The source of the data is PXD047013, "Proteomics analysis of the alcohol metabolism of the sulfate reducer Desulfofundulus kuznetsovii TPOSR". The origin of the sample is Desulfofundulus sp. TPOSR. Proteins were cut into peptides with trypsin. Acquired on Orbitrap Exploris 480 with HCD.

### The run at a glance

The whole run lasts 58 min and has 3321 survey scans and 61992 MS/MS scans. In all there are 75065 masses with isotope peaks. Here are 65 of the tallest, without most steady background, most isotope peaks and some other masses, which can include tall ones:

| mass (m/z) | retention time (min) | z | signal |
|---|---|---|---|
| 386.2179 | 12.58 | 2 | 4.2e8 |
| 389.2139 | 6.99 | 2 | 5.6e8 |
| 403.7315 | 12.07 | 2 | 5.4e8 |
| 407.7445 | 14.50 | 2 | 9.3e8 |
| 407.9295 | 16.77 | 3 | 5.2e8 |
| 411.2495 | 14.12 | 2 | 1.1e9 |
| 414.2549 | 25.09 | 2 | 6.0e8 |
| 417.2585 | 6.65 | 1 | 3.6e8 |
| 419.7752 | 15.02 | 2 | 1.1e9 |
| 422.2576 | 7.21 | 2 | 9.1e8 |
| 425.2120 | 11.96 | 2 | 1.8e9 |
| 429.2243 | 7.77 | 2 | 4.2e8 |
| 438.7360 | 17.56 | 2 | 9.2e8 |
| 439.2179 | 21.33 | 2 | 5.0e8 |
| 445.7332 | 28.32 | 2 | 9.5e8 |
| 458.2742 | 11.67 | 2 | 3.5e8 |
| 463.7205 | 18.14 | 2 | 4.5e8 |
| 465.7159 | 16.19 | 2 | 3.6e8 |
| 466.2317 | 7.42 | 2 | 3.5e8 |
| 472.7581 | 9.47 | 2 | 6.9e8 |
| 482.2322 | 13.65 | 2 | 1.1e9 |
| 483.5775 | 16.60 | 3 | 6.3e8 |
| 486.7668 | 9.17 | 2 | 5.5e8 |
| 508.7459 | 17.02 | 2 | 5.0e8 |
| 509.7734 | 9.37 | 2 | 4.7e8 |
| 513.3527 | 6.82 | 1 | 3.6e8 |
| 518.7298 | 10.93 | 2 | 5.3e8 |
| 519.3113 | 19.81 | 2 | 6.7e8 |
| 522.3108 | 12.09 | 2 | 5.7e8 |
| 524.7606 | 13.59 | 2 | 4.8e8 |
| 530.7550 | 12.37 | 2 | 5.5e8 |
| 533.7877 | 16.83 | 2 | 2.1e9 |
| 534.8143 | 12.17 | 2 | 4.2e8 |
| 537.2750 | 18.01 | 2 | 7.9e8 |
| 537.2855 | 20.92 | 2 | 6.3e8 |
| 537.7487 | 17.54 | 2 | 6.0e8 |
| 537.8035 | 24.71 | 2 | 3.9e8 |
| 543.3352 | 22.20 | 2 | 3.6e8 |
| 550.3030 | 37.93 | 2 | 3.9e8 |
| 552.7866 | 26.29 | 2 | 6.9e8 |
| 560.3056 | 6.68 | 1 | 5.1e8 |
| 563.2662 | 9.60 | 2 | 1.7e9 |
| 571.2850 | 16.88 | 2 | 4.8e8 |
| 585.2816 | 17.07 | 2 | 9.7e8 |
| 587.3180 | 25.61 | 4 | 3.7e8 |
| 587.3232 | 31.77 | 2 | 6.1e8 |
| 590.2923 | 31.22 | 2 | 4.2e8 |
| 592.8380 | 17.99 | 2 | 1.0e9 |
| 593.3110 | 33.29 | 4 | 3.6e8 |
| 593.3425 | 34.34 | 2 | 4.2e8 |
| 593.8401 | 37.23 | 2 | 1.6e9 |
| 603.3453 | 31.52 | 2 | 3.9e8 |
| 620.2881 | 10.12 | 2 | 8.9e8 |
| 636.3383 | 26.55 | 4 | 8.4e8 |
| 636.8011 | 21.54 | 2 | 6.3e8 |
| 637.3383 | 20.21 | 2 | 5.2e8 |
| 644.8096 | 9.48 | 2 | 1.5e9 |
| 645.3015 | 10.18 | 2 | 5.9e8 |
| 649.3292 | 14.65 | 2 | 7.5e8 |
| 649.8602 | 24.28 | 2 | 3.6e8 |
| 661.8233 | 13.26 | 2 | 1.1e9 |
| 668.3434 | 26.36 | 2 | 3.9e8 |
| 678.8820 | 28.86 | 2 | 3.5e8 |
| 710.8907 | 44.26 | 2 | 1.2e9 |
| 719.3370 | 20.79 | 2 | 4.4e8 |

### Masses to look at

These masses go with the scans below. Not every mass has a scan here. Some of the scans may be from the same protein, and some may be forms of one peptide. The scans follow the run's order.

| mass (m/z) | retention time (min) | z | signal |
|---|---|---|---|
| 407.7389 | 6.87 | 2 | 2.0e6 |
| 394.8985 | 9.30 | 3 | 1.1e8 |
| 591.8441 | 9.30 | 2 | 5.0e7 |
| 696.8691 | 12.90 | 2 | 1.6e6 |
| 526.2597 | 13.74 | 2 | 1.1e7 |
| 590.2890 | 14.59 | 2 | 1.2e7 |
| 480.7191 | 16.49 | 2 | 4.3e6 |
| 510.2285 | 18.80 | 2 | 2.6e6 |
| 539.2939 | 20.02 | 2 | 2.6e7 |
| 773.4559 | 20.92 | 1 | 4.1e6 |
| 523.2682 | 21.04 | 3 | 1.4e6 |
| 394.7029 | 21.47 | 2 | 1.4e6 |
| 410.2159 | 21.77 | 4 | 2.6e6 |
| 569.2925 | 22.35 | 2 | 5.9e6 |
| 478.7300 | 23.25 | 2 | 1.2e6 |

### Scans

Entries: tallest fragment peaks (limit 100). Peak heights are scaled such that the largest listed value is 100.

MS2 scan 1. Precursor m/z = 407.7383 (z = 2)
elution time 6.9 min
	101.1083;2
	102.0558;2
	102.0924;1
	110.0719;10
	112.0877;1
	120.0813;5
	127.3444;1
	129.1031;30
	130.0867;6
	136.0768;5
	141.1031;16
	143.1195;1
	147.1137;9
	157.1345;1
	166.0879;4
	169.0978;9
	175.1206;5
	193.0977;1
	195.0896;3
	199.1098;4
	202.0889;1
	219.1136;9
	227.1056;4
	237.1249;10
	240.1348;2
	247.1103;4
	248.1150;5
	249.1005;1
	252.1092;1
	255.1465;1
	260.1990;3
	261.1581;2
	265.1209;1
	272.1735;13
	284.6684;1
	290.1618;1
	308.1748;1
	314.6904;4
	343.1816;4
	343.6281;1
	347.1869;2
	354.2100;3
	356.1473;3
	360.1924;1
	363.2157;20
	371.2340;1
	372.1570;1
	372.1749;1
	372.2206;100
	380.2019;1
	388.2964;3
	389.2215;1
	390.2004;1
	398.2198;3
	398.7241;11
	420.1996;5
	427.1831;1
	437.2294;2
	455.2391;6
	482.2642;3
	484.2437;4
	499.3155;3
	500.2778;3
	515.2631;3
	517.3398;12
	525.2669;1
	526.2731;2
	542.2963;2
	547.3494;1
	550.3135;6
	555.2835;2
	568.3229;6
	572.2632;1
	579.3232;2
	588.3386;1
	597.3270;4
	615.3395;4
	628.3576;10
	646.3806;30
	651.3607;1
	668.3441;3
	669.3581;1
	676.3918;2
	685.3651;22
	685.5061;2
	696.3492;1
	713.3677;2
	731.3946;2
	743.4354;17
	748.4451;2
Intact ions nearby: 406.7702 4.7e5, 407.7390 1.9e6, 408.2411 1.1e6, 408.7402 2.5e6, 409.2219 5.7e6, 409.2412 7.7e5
Putative peptide: APEEKLK
Match confidence: 0.99
Not ruled out: none
Protein: S-layer homology domain-containing protein (SAMN02745219_02076, A0A1M6HQC9, Desulfofundulus thermosubterraneus)
Peak annotations:
101.1083	Imm-K
102.0558	Imm-E
129.1031	y1-H2O
130.0867	y1-NH3
141.1031	a2
147.1137	y1
169.0978	b2
199.1098	PE-CO internal
227.1056	PE internal
260.1990	y2
314.6904	y5-H2O^2
356.1473	PEE internal
363.2157	y6-H2O^2
371.2340	EKL internal
372.2206	y6^2
388.2964	y3
427.1831	b4
484.2437	PEEK internal
500.2778	EEKL internal
517.3398	y4
555.2835	b5
597.3270	PEEKL internal
646.3806	y5
743.4354	y6

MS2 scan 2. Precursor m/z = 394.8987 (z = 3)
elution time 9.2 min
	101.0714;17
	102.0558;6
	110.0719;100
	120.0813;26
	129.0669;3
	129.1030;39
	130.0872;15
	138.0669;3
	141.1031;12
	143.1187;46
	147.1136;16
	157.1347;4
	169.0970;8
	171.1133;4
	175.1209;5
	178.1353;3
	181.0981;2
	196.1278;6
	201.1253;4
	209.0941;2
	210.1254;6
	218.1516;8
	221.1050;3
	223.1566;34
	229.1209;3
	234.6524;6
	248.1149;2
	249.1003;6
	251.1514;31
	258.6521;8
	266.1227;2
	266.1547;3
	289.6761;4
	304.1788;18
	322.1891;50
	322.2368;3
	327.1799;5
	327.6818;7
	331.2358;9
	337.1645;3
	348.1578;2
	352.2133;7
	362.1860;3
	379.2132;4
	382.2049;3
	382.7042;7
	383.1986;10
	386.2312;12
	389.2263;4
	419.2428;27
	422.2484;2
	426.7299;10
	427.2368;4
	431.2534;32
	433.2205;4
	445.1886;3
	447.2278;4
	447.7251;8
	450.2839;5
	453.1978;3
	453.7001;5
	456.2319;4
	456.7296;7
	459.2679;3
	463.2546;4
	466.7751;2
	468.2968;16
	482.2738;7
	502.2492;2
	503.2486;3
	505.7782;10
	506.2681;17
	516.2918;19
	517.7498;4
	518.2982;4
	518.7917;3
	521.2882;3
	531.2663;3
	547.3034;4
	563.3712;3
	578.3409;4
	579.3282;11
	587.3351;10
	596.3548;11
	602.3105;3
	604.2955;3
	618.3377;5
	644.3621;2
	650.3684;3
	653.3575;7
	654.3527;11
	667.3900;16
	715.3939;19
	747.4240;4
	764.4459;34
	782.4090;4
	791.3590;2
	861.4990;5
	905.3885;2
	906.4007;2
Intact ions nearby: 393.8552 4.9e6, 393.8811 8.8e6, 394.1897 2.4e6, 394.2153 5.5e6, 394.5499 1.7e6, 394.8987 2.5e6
Putative peptide: HIAPPAQHLAK
Match confidence: 0.99
Not ruled out: none
Protein: 2Fe-2S iron-sulfur cluster binding domain-containing protein (SAMN02745219_03088, A0A1M6L940, Desulfofundulus thermosubterraneus)
Peak annotations:
101.0714	Imm-Q
110.0719	Imm-H
129.1030	y1-H2O
130.0872	y1-NH3
141.1031	AP-CO internal
147.1136	y1
169.0970	AP internal
201.1253	y2-NH3
210.1254	b4^2
218.1516	y2
223.1566	a2
234.6524	y4^2
251.1514	b2
258.6521	b5^2
304.1788	b3-H2O
322.1891	b3
331.2358	y3
337.1645	AQH internal
379.2132	QHL internal
389.2263	prec-NH3^3
419.2428	b4
426.7299	b8^2
431.2534	y8^2
450.2839	y4-H2O
466.7751	y9^2
468.2968	y4
516.2918	b5
518.7917	b10^2
547.3034	PAQHL internal
579.3282	y5-NH3
587.3351	b6
596.3548	y5
618.3377	PAQHLA internal
650.3684	y6-NH3
667.3900	y6
715.3939	b7
747.4240	y7-NH3
764.4459	y7
861.4990	y8

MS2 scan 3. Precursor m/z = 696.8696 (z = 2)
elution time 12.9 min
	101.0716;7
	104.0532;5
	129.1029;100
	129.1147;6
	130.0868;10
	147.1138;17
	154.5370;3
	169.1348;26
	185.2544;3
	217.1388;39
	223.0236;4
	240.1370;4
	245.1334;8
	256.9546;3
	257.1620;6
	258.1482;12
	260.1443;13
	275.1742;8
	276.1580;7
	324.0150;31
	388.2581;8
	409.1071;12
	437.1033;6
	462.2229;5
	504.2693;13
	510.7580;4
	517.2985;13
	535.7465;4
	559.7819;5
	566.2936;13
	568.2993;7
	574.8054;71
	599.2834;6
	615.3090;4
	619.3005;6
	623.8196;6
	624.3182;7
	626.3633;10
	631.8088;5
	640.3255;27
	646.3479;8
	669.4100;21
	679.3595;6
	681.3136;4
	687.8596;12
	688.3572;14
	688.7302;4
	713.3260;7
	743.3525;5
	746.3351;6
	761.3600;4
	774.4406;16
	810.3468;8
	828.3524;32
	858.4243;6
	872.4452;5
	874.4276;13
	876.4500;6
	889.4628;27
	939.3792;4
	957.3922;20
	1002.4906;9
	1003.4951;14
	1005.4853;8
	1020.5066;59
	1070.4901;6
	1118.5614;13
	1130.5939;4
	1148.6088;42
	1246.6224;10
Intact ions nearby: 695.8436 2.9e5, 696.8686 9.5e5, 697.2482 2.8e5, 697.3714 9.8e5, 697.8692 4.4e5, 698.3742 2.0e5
Putative peptide: LMKMDKEELQK
Match confidence: 0.99
Not ruled out: none
Protein: 2Fe-2S iron-sulfur cluster binding domain-containing protein (SAMN02745219_03088, A0A1M6L940, Desulfofundulus thermosubterraneus)
Peak annotations:
101.0716	Imm-Q
104.0532	Imm-M
129.1029	y1-H2O
130.0868	y1-NH3
147.1138	y1
217.1388	a2
245.1334	b2
257.1620	y2-H2O
258.1482	y2-NH3
260.1443	MK internal
275.1742	y2
388.2581	y3
504.2693	b4
510.7580	y8^2
517.2985	y4
559.7819	b9^2
566.2936	y9-NH3^2
574.8054	y9^2
615.3090	b10-NH3^2
619.3005	b5
623.8196	b10^2
624.3182	b10^2 M+1
631.8088	y10-NH3^2
640.3255	y10^2
646.3479	y5
687.8596	prec-H2O^2
688.3572	prec-NH3^2
774.4406	y6
858.4243	b7-H2O
872.4452	y7-NH3
876.4500	b7
889.4628	y7
1002.4906	y8-H2O
1003.4951	y8-NH3
1005.4853	b8
1020.5066	y8
1118.5614	b9
1130.5939	y9-H2O
1148.6088	y9
1246.6224	b10

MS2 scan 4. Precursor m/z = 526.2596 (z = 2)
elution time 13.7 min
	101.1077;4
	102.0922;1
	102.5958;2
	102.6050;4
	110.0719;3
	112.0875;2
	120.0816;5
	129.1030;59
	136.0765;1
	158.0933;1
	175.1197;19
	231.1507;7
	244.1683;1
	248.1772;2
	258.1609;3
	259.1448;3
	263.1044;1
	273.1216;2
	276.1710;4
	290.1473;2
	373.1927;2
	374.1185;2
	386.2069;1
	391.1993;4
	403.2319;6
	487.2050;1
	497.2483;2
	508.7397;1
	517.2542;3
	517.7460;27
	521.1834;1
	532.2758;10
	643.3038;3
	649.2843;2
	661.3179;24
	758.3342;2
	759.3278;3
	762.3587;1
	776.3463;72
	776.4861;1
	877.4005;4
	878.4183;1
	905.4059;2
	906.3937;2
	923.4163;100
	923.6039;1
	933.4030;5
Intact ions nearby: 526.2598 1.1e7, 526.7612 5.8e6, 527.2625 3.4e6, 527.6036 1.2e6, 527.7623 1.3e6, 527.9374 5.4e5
Putative peptide: KFDEELDR
Match confidence: 0.99
Not ruled out: none
Protein: 2Fe-2S iron-sulfur cluster binding domain-containing protein (SAMN02745219_03088, A0A1M6L940, Desulfofundulus thermosubterraneus)
Peak annotations:
101.1077	a1
112.0875	Imm-R-NH3
120.0816	Imm-F
158.0933	y1-NH3
175.1197	y1
248.1772	a2
258.1609	b2-H2O
259.1448	b2-NH3
263.1044	FD internal
273.1216	y2-NH3
276.1710	b2
290.1473	y2
373.1927	b3-H2O
374.1185	DEE internal
386.2069	y3-NH3
391.1993	b3
403.2319	y3
487.2050	DEEL internal
517.2542	prec-H2O^2
517.7460	prec-NH3^2
532.2758	y4
643.3038	y5-H2O
649.2843	b5
661.3179	y5
758.3342	y6-H2O
776.3463	y6
877.4005	b7
905.4059	y7-H2O
906.3937	y7-NH3
923.4163	y7

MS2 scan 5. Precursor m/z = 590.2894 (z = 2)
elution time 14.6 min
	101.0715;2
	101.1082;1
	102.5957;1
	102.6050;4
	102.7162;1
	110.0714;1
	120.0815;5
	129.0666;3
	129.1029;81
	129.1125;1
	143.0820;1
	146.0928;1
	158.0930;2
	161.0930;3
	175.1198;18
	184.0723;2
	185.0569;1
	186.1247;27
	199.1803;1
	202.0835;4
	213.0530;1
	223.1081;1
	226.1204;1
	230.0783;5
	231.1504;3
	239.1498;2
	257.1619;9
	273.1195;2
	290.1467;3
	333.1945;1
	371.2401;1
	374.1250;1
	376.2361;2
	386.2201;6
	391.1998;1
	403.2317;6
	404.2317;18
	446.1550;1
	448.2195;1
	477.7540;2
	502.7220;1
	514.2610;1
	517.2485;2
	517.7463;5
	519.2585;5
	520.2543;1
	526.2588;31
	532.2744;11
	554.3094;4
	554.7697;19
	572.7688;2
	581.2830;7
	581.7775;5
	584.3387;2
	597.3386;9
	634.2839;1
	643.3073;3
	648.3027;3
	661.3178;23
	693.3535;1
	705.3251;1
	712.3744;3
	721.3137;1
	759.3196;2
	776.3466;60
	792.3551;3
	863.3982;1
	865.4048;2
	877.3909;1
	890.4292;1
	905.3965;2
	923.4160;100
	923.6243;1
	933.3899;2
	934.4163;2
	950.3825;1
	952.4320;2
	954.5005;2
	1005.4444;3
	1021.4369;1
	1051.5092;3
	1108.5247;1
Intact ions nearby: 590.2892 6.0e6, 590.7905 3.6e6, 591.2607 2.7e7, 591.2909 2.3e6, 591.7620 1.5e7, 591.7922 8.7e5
Against scan 4, the neutral mass is about 128.06 Da heavier. The peaks in common include scan 4's y1, y2, y3, y4, y5, y6 and y7. Shifted by that mass: scan 4's b2 to 404.2317 (b4 here), b3 to 519.2585 (b5 here).
Putative peptide: AGKFDEELDR
Match confidence: 0.99
Not ruled out: none
Protein: 2Fe-2S iron-sulfur cluster binding domain-containing protein (SAMN02745219_03088, A0A1M6L940, Desulfofundulus thermosubterraneus)
Peak annotations:
101.0715	a2
101.1082	Imm-K
120.0815	Imm-F
129.0666	b2
129.1125	Imm-R
158.0930	y1-NH3
175.1198	y1
186.1247	GK internal
239.1498	b3-H2O
257.1619	b3
273.1195	y2-NH3
290.1467	y2
333.1945	GKF internal
376.2361	a4
386.2201	b4-H2O
391.1998	KFD internal
403.2317	y3
404.2317	b4
448.2195	GKFD internal
514.2610	y4-H2O
517.2485	y8-H2O^2
517.7463	y8-NH3^2
519.2585	b5
526.2588	y8^2
532.2744	y4
554.7697	y9^2
581.2830	prec-H2O^2
581.7775	prec-NH3^2
643.3073	y5-H2O
648.3027	b6
661.3178	y5
776.3466	y6
890.4292	b8
905.3965	y7-H2O
923.4160	y7
1051.5092	y8
1108.5247	y9

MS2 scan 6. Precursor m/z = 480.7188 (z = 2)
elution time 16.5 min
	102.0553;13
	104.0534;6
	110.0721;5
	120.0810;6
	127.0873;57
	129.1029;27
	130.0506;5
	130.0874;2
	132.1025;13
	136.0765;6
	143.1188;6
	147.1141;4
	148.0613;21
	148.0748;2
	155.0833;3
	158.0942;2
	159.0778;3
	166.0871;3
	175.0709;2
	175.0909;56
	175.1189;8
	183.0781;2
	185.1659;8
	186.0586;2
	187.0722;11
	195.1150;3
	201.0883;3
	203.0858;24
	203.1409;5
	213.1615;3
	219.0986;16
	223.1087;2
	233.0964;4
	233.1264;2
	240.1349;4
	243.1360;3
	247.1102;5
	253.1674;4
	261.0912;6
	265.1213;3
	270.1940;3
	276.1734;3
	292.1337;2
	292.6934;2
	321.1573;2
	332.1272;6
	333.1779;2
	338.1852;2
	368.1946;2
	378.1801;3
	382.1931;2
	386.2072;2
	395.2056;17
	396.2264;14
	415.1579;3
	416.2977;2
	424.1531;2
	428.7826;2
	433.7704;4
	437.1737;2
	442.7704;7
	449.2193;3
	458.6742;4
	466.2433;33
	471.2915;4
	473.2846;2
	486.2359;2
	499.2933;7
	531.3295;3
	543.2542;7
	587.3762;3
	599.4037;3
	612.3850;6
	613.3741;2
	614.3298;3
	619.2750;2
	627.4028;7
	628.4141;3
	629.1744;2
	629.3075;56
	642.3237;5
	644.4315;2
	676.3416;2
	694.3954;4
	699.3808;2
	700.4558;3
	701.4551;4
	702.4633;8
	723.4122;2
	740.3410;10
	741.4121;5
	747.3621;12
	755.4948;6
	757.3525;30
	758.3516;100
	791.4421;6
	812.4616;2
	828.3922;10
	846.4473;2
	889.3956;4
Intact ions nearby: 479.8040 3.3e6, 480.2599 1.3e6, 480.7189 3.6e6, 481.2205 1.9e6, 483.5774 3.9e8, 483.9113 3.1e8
Putative peptide: AMEYAGYR
Match confidence: 0.99
Not ruled out: none
Protein: 2Fe-2S iron-sulfur cluster binding domain-containing protein (SAMN02745219_03088, A0A1M6L940, Desulfofundulus thermosubterraneus)
Peak annotations:
102.0553	Imm-E
104.0534	Imm-M
136.0765	Imm-Y
158.0942	y1-NH3
175.0909	a2
175.1189	y1
203.0858	b2
233.0964	ME-CO internal
261.0912	ME internal
321.1573	y2-NH3
332.1272	b3
338.1852	y2
378.1801	y3-NH3
395.2056	y3
424.1531	MEY internal
449.2193	y4-NH3
466.2433	y4
629.3075	y5
740.3410	y6-H2O
758.3516	y6
889.3956	y7

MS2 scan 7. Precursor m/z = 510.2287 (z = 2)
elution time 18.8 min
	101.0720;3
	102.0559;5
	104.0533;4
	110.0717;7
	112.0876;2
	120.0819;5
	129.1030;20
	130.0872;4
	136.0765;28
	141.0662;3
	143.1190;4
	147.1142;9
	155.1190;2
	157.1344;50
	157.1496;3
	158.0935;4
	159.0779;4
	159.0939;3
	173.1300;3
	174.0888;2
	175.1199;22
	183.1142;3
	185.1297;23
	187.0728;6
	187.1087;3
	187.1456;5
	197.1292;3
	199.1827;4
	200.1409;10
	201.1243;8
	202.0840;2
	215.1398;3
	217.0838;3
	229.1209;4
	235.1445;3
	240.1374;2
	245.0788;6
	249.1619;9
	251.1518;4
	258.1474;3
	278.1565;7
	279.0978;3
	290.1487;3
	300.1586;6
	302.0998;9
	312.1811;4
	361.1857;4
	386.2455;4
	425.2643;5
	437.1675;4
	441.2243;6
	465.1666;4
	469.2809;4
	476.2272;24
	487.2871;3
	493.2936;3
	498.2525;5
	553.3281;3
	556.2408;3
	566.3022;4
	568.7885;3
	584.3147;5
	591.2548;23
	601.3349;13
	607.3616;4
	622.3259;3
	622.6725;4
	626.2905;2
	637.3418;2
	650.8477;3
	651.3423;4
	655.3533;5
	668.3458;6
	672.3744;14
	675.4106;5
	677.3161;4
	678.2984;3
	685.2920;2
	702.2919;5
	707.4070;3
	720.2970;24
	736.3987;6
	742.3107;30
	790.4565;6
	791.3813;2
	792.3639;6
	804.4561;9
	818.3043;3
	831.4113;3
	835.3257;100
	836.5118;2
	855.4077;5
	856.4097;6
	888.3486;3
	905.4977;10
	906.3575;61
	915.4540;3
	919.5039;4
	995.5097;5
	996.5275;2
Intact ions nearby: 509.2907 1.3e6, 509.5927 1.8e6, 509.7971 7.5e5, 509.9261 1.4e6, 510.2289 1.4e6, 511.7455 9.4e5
Putative peptide: LADEDWDR
Match confidence: 0.99
Not ruled out: none
Protein: 3-oxoacyl-[acyl-carrier-protein] reductase (SAMN02745219_01234, A0A1M6EL22, Desulfofundulus thermosubterraneus)
Peak annotations:
102.0559	Imm-E
112.0876	Imm-R-NH3
157.1344	a2
158.0935	y1-NH3
159.0779	AD-CO internal
159.0939	Imm-W
175.1199	y1
185.1297	b2
187.0728	AD internal
217.0838	DE-CO internal
245.0788	DE internal
290.1487	y2
300.1586	b3
476.2272	y3
591.2548	y4
702.2919	y5-H2O
720.2970	y5
818.3043	y6-NH3
835.3257	y6
888.3486	y7-H2O
906.3575	y7

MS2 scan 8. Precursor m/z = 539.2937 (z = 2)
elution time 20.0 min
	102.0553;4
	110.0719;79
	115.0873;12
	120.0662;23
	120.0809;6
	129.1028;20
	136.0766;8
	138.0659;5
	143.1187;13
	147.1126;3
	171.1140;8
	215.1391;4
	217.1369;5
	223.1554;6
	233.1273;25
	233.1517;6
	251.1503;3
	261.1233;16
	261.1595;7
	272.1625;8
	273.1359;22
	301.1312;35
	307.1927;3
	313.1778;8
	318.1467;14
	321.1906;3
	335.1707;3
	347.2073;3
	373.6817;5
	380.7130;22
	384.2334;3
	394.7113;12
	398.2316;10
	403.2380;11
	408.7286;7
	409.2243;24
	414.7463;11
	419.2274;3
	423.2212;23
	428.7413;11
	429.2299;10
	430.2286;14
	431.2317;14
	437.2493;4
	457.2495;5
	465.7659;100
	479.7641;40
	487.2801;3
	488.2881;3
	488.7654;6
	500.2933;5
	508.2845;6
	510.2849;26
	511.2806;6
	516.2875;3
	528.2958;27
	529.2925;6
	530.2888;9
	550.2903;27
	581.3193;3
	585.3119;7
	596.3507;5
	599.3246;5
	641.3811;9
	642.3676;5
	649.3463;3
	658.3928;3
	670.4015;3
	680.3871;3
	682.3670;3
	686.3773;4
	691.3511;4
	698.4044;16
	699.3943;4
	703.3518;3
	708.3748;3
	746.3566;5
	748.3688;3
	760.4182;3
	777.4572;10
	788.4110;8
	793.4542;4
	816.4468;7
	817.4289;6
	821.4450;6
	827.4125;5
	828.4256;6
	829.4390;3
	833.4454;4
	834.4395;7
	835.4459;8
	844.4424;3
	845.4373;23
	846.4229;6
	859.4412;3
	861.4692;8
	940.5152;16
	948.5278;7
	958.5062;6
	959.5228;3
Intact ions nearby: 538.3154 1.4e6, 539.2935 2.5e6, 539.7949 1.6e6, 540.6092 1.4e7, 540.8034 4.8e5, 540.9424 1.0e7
Putative peptide: HYKVPYGLT
Match confidence: 0.99
Not ruled out: none
Protein: 2Fe-2S iron-sulfur cluster binding domain-containing protein (SAMN02745219_03088, A0A1M6L940, Desulfofundulus thermosubterraneus)
Peak annotations:
102.0553	y1-H2O
110.0719	Imm-H
120.0662	y1
136.0766	Imm-Y
143.1187	GL-CO internal
171.1140	GL internal
215.1391	y2-H2O
233.1517	y2
261.1233	PY internal
272.1625	y3-H2O
273.1359	a2
301.1312	b2
313.1778	b5^2
318.1467	PYG internal
380.7130	y7-NH3^2
394.7113	b6^2
423.2212	b7^2
429.2299	b3
431.2317	PYGL internal
479.7641	b8^2
488.2881	YKVP internal
510.2849	b4-H2O
528.2958	b4
530.2888	prec-H2O^2
550.2903	y5
760.4182	y7-NH3
777.4572	y7
788.4110	b6
827.4125	b7-H2O
845.4373	b7
940.5152	y8
958.5062	b8

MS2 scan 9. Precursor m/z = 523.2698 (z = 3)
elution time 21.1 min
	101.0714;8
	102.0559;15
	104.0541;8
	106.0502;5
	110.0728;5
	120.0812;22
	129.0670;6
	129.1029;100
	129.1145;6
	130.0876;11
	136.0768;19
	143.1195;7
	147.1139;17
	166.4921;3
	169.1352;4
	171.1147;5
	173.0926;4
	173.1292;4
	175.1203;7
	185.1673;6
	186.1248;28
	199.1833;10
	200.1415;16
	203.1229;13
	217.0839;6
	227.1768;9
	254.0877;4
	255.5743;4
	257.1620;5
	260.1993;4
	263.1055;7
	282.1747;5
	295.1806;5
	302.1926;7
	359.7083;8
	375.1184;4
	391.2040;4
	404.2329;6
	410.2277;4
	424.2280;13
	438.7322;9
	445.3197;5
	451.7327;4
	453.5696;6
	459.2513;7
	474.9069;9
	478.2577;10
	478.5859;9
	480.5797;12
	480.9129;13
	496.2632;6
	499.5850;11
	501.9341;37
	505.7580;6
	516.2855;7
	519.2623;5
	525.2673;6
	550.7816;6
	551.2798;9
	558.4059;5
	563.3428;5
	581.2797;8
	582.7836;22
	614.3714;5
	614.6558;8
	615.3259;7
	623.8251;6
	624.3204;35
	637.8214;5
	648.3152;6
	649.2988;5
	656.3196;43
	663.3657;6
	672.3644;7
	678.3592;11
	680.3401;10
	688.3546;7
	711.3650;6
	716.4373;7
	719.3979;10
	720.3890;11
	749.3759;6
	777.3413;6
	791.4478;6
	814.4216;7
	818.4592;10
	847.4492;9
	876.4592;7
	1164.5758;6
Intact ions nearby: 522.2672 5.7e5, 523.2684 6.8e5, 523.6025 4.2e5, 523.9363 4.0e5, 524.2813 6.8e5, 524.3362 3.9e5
Relative to scan 5, the neutral mass is about 388.22 Da heavier. Recurring here: that scan's b2, b3, b4 and b5. Shifted by that mass: that scan's y1 to 563.3428 (y4 here), y2 to 678.3592 (y5 here), y3 to 791.4478 (y6 here), y6 to 1164.5758 (y9 here).
Putative peptide: AGKFDEELDRLM[Oxidation]K
Match confidence: 0.99
Not ruled out: none
Protein: 2Fe-2S iron-sulfur cluster binding domain-containing protein (SAMN02745219_03088, A0A1M6L940, Desulfofundulus thermosubterraneus)
Peak annotations:
101.0714	a2
102.0559	Imm-E
104.0541	Imm-M
120.0812	Imm-F
129.0670	b2
129.1029	y1-H2O
129.1145	Imm-R
130.0876	y1-NH3
147.1139	y1
257.1620	b3
282.1747	y4^2
404.2329	b4
480.5797	y11^3
480.9129	y11^3 M+1
499.5850	y12^3
501.9341	prec-CH4SO^3
519.2623	b5
525.2673	y8^2
550.7816	y9-CH4SO^2
563.3428	y4
581.2797	b10^2
582.7836	y9^2
624.3204	y10-CH4SO^2
637.8214	b11^2
656.3196	y10^2
678.3592	y5
711.3650	y11-H2O^2
777.3413	b7
791.4478	y6
1164.5758	y9

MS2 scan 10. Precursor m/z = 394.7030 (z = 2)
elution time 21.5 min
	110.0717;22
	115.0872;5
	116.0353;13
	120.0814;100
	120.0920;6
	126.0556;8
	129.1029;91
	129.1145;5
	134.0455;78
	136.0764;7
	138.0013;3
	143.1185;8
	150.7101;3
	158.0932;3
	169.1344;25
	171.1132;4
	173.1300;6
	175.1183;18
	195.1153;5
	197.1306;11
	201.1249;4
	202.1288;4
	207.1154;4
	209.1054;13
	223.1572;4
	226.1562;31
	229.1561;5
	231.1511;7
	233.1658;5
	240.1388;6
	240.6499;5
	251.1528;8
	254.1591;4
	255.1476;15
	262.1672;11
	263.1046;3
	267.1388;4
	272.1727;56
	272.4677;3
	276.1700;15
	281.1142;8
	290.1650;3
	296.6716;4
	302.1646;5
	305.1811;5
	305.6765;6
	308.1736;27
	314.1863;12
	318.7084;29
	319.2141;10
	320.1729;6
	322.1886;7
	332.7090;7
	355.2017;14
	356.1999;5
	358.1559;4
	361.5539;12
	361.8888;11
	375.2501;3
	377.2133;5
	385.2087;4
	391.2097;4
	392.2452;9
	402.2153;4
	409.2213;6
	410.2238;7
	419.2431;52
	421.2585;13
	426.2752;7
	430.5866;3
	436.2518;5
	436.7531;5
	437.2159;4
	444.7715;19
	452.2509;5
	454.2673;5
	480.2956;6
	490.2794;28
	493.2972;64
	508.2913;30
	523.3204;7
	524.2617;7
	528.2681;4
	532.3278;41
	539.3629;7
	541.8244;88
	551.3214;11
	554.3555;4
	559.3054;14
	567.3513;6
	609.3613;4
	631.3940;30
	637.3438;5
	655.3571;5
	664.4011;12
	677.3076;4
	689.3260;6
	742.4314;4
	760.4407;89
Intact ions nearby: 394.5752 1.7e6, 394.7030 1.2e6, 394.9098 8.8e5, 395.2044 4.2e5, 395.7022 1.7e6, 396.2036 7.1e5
Putative peptide: VAHLSFD
Match confidence: 0.98
Not ruled out: none
Protein: 2Fe-2S iron-sulfur cluster binding domain-containing protein (SAMN02745219_03088, A0A1M6L940, Desulfofundulus thermosubterraneus)
Peak annotations:
110.0717	Imm-H
116.0353	y1-H2O
120.0814	Imm-F
134.0455	y1
143.1185	a2
171.1132	b2
202.1288	b4-H2O^2
263.1046	y2-H2O
281.1142	y2
290.1650	b3-H2O
308.1736	b3
322.1886	AHL internal
409.2213	AHLS internal
421.2585	b4
480.2956	a5
490.2794	b5-H2O
508.2913	b5
637.3438	b6-H2O
655.3571	b6
689.3260	y6

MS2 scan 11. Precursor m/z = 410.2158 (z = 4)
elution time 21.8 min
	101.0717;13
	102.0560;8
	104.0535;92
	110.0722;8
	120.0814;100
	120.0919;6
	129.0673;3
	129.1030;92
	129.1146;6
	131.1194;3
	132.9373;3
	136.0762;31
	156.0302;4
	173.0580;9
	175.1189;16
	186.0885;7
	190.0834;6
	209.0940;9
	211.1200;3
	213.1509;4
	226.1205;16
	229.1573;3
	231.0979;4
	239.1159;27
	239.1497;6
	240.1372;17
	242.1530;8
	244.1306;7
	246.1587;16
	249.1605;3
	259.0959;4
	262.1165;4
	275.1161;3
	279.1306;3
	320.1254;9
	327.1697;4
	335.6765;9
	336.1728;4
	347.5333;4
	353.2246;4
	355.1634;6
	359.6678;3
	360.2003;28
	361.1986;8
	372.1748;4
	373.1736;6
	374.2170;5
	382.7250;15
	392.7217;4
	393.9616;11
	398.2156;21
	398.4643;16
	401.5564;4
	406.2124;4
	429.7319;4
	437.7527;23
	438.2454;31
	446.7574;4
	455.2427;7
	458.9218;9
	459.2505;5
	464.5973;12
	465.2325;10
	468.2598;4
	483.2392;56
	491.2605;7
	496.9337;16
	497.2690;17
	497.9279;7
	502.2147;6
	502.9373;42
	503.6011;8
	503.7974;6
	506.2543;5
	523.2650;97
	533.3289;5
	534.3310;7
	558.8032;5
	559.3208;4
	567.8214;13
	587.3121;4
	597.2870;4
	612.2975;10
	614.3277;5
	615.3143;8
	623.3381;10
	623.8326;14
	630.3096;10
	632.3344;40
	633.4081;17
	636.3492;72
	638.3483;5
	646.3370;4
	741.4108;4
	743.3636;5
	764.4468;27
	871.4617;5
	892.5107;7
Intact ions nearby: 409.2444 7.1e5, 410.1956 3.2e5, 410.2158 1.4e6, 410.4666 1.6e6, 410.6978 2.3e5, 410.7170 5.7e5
Putative peptide: MDKEELQKLYNAR
Match confidence: 0.99
Not ruled out: none
Protein: 2Fe-2S iron-sulfur cluster binding domain-containing protein (SAMN02745219_03088, A0A1M6L940, Desulfofundulus thermosubterraneus)
Peak annotations:
101.0717	Imm-Q
102.0560	Imm-E
104.0535	Imm-M
129.1146	Imm-R
136.0762	Imm-Y
175.1189	y1
186.0885	NA internal
231.0979	EE-CO internal
242.1530	LQ internal
244.1306	DK internal
246.1587	y2
259.0959	EE internal
355.1634	DKE-H2O internal
360.2003	y3
373.1736	DKE internal
374.2170	y6-NH3^2
382.7250	y6^2
438.2454	y7-NH3^2
446.7574	y7^2
464.5973	y11^3
502.2147	DKEE internal
502.9373	y12^3
523.2650	y4
558.8032	y9-H2O^2
567.8214	y9^2
623.3381	y10-H2O^2
623.8326	y10-NH3^2
632.3344	y10^2
636.3492	y5
764.4468	y6
892.5107	y7

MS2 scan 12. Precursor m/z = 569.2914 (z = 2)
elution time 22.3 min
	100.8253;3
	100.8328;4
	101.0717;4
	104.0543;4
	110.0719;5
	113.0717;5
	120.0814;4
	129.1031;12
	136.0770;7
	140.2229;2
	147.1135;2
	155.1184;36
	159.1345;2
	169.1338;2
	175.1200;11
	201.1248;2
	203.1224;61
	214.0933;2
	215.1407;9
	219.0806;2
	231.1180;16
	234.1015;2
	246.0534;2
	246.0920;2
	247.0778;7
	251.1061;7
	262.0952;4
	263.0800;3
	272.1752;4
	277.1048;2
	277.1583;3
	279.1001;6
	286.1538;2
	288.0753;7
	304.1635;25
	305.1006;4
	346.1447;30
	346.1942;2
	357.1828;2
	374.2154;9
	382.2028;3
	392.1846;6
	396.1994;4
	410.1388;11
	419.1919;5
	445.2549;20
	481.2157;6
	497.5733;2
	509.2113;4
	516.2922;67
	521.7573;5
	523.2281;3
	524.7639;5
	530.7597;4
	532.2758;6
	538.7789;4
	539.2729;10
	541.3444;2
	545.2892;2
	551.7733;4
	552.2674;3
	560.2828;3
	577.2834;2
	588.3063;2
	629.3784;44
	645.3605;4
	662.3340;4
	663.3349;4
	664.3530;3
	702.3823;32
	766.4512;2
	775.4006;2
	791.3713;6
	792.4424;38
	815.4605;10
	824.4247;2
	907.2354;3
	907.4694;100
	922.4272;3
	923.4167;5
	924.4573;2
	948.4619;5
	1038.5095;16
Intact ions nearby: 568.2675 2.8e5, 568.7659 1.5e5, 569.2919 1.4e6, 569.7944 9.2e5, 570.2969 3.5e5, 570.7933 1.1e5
Putative peptide: VMDYIAAAQR
Match confidence: 0.99
Not ruled out: none
Protein: 2Fe-2S iron-sulfur cluster binding domain-containing protein (SAMN02745219_03088, A0A1M6L940, Desulfofundulus thermosubterraneus)
Peak annotations:
101.0717	Imm-Q
104.0543	Imm-M
136.0770	Imm-Y
175.1200	y1
203.1224	a2
219.0806	MD-CO internal
231.1180	b2
247.0778	MD internal
251.1061	DY-CO internal
277.1583	YI internal
279.1001	DY internal
286.1538	y2-NH3
346.1447	b3
374.2154	y3
392.1846	DYI internal
410.1388	MDY internal
445.2549	y4
481.2157	a4
509.2113	b4
516.2922	y5
523.2281	MDYI internal
560.2828	prec-H2O^2
629.3784	y6
792.4424	y7
907.4694	y8
1038.5095	y9

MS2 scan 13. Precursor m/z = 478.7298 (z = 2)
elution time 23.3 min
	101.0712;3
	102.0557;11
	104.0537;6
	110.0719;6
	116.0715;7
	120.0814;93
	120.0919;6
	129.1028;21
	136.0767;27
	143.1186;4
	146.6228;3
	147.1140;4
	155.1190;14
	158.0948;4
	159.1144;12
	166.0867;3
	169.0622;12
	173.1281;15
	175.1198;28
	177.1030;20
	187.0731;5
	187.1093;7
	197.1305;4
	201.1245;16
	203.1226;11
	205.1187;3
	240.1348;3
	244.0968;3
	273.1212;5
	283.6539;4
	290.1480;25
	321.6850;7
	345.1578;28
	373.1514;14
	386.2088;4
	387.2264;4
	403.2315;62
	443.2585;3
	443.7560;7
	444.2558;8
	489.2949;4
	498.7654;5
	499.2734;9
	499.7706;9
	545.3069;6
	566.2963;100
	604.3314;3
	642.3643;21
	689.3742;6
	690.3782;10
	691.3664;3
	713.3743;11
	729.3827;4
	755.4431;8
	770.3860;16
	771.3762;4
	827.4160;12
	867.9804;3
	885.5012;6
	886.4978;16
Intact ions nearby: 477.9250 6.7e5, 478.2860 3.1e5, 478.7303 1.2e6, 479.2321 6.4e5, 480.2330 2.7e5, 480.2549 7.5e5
Putative peptide: EGGFYLDR
Match confidence: 0.99
Not ruled out: none
Protein: S-layer homology domain-containing protein (SAMN02745219_02076, A0A1M6HQC9, Desulfofundulus thermosubterraneus)
Peak annotations:
102.0557	a1
120.0814	Imm-F
136.0767	Imm-Y
158.0948	y1-NH3
169.0622	b2-H2O
175.1198	y1
187.0731	b2
244.0968	b3
273.1212	y2-NH3
283.6539	y4^2
290.1480	y2
373.1514	b4-H2O
386.2088	y3-NH3
403.2315	y3
566.2963	y4
713.3743	y5
770.3860	y6
827.4160	y7

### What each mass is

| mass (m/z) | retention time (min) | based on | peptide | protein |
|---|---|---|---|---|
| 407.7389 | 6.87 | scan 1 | APEEKLK | S-layer homology domain-containing protein (A0A1M6HQC9) |
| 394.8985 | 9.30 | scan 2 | HIAPPAQHLAK | 2Fe-2S iron-sulfur cluster binding domain-containing protein (A0A1M6L940) |
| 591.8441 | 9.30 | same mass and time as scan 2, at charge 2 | HIAPPAQHLAK | 2Fe-2S iron-sulfur cluster binding domain-containing protein (A0A1M6L940) |
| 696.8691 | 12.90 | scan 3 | LMKMDKEELQK | 2Fe-2S iron-sulfur cluster binding domain-containing protein (A0A1M6L940) |
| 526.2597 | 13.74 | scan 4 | KFDEELDR | 2Fe-2S iron-sulfur cluster binding domain-containing protein (A0A1M6L940) |
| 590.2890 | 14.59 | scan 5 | AGKFDEELDR | 2Fe-2S iron-sulfur cluster binding domain-containing protein (A0A1M6L940) |
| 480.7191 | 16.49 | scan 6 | AMEYAGYR | 2Fe-2S iron-sulfur cluster binding domain-containing protein (A0A1M6L940) |
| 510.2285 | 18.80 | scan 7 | LADEDWDR | 3-oxoacyl-[acyl-carrier-protein] reductase (A0A1M6EL22) |
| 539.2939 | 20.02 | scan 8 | HYKVPYGLT | 2Fe-2S iron-sulfur cluster binding domain-containing protein (A0A1M6L940) |
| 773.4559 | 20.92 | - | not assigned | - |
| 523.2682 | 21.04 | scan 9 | AGKFDEELDRLM[Oxidation]K | 2Fe-2S iron-sulfur cluster binding domain-containing protein (A0A1M6L940) |
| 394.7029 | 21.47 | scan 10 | VAHLSFD | 2Fe-2S iron-sulfur cluster binding domain-containing protein (A0A1M6L940) |
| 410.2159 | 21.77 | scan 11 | MDKEELQKLYNAR | 2Fe-2S iron-sulfur cluster binding domain-containing protein (A0A1M6L940) |
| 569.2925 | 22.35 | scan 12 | VMDYIAAAQR | 2Fe-2S iron-sulfur cluster binding domain-containing protein (A0A1M6L940) |
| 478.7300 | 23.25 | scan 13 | EGGFYLDR | S-layer homology domain-containing protein (A0A1M6HQC9) |

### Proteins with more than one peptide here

- Scans 1 and 13: 2 peptides of S-layer homology domain-containing protein (SAMN02745219_02076, A0A1M6HQC9, Desulfofundulus thermosubterraneus). These scans cover residues 122-128 and 782-789 of its 1443 residues.
- Scans 2, 3, 4, 5, 6, 8, 9, 10, 11 and 12: 10 peptides of 2Fe-2S iron-sulfur cluster binding domain-containing protein (SAMN02745219_03088, A0A1M6L940, Desulfofundulus thermosubterraneus). These scans cover residues 16-24, 28-35, 129-138, 144-150, 181-191 and 198-223 of its 227 residues.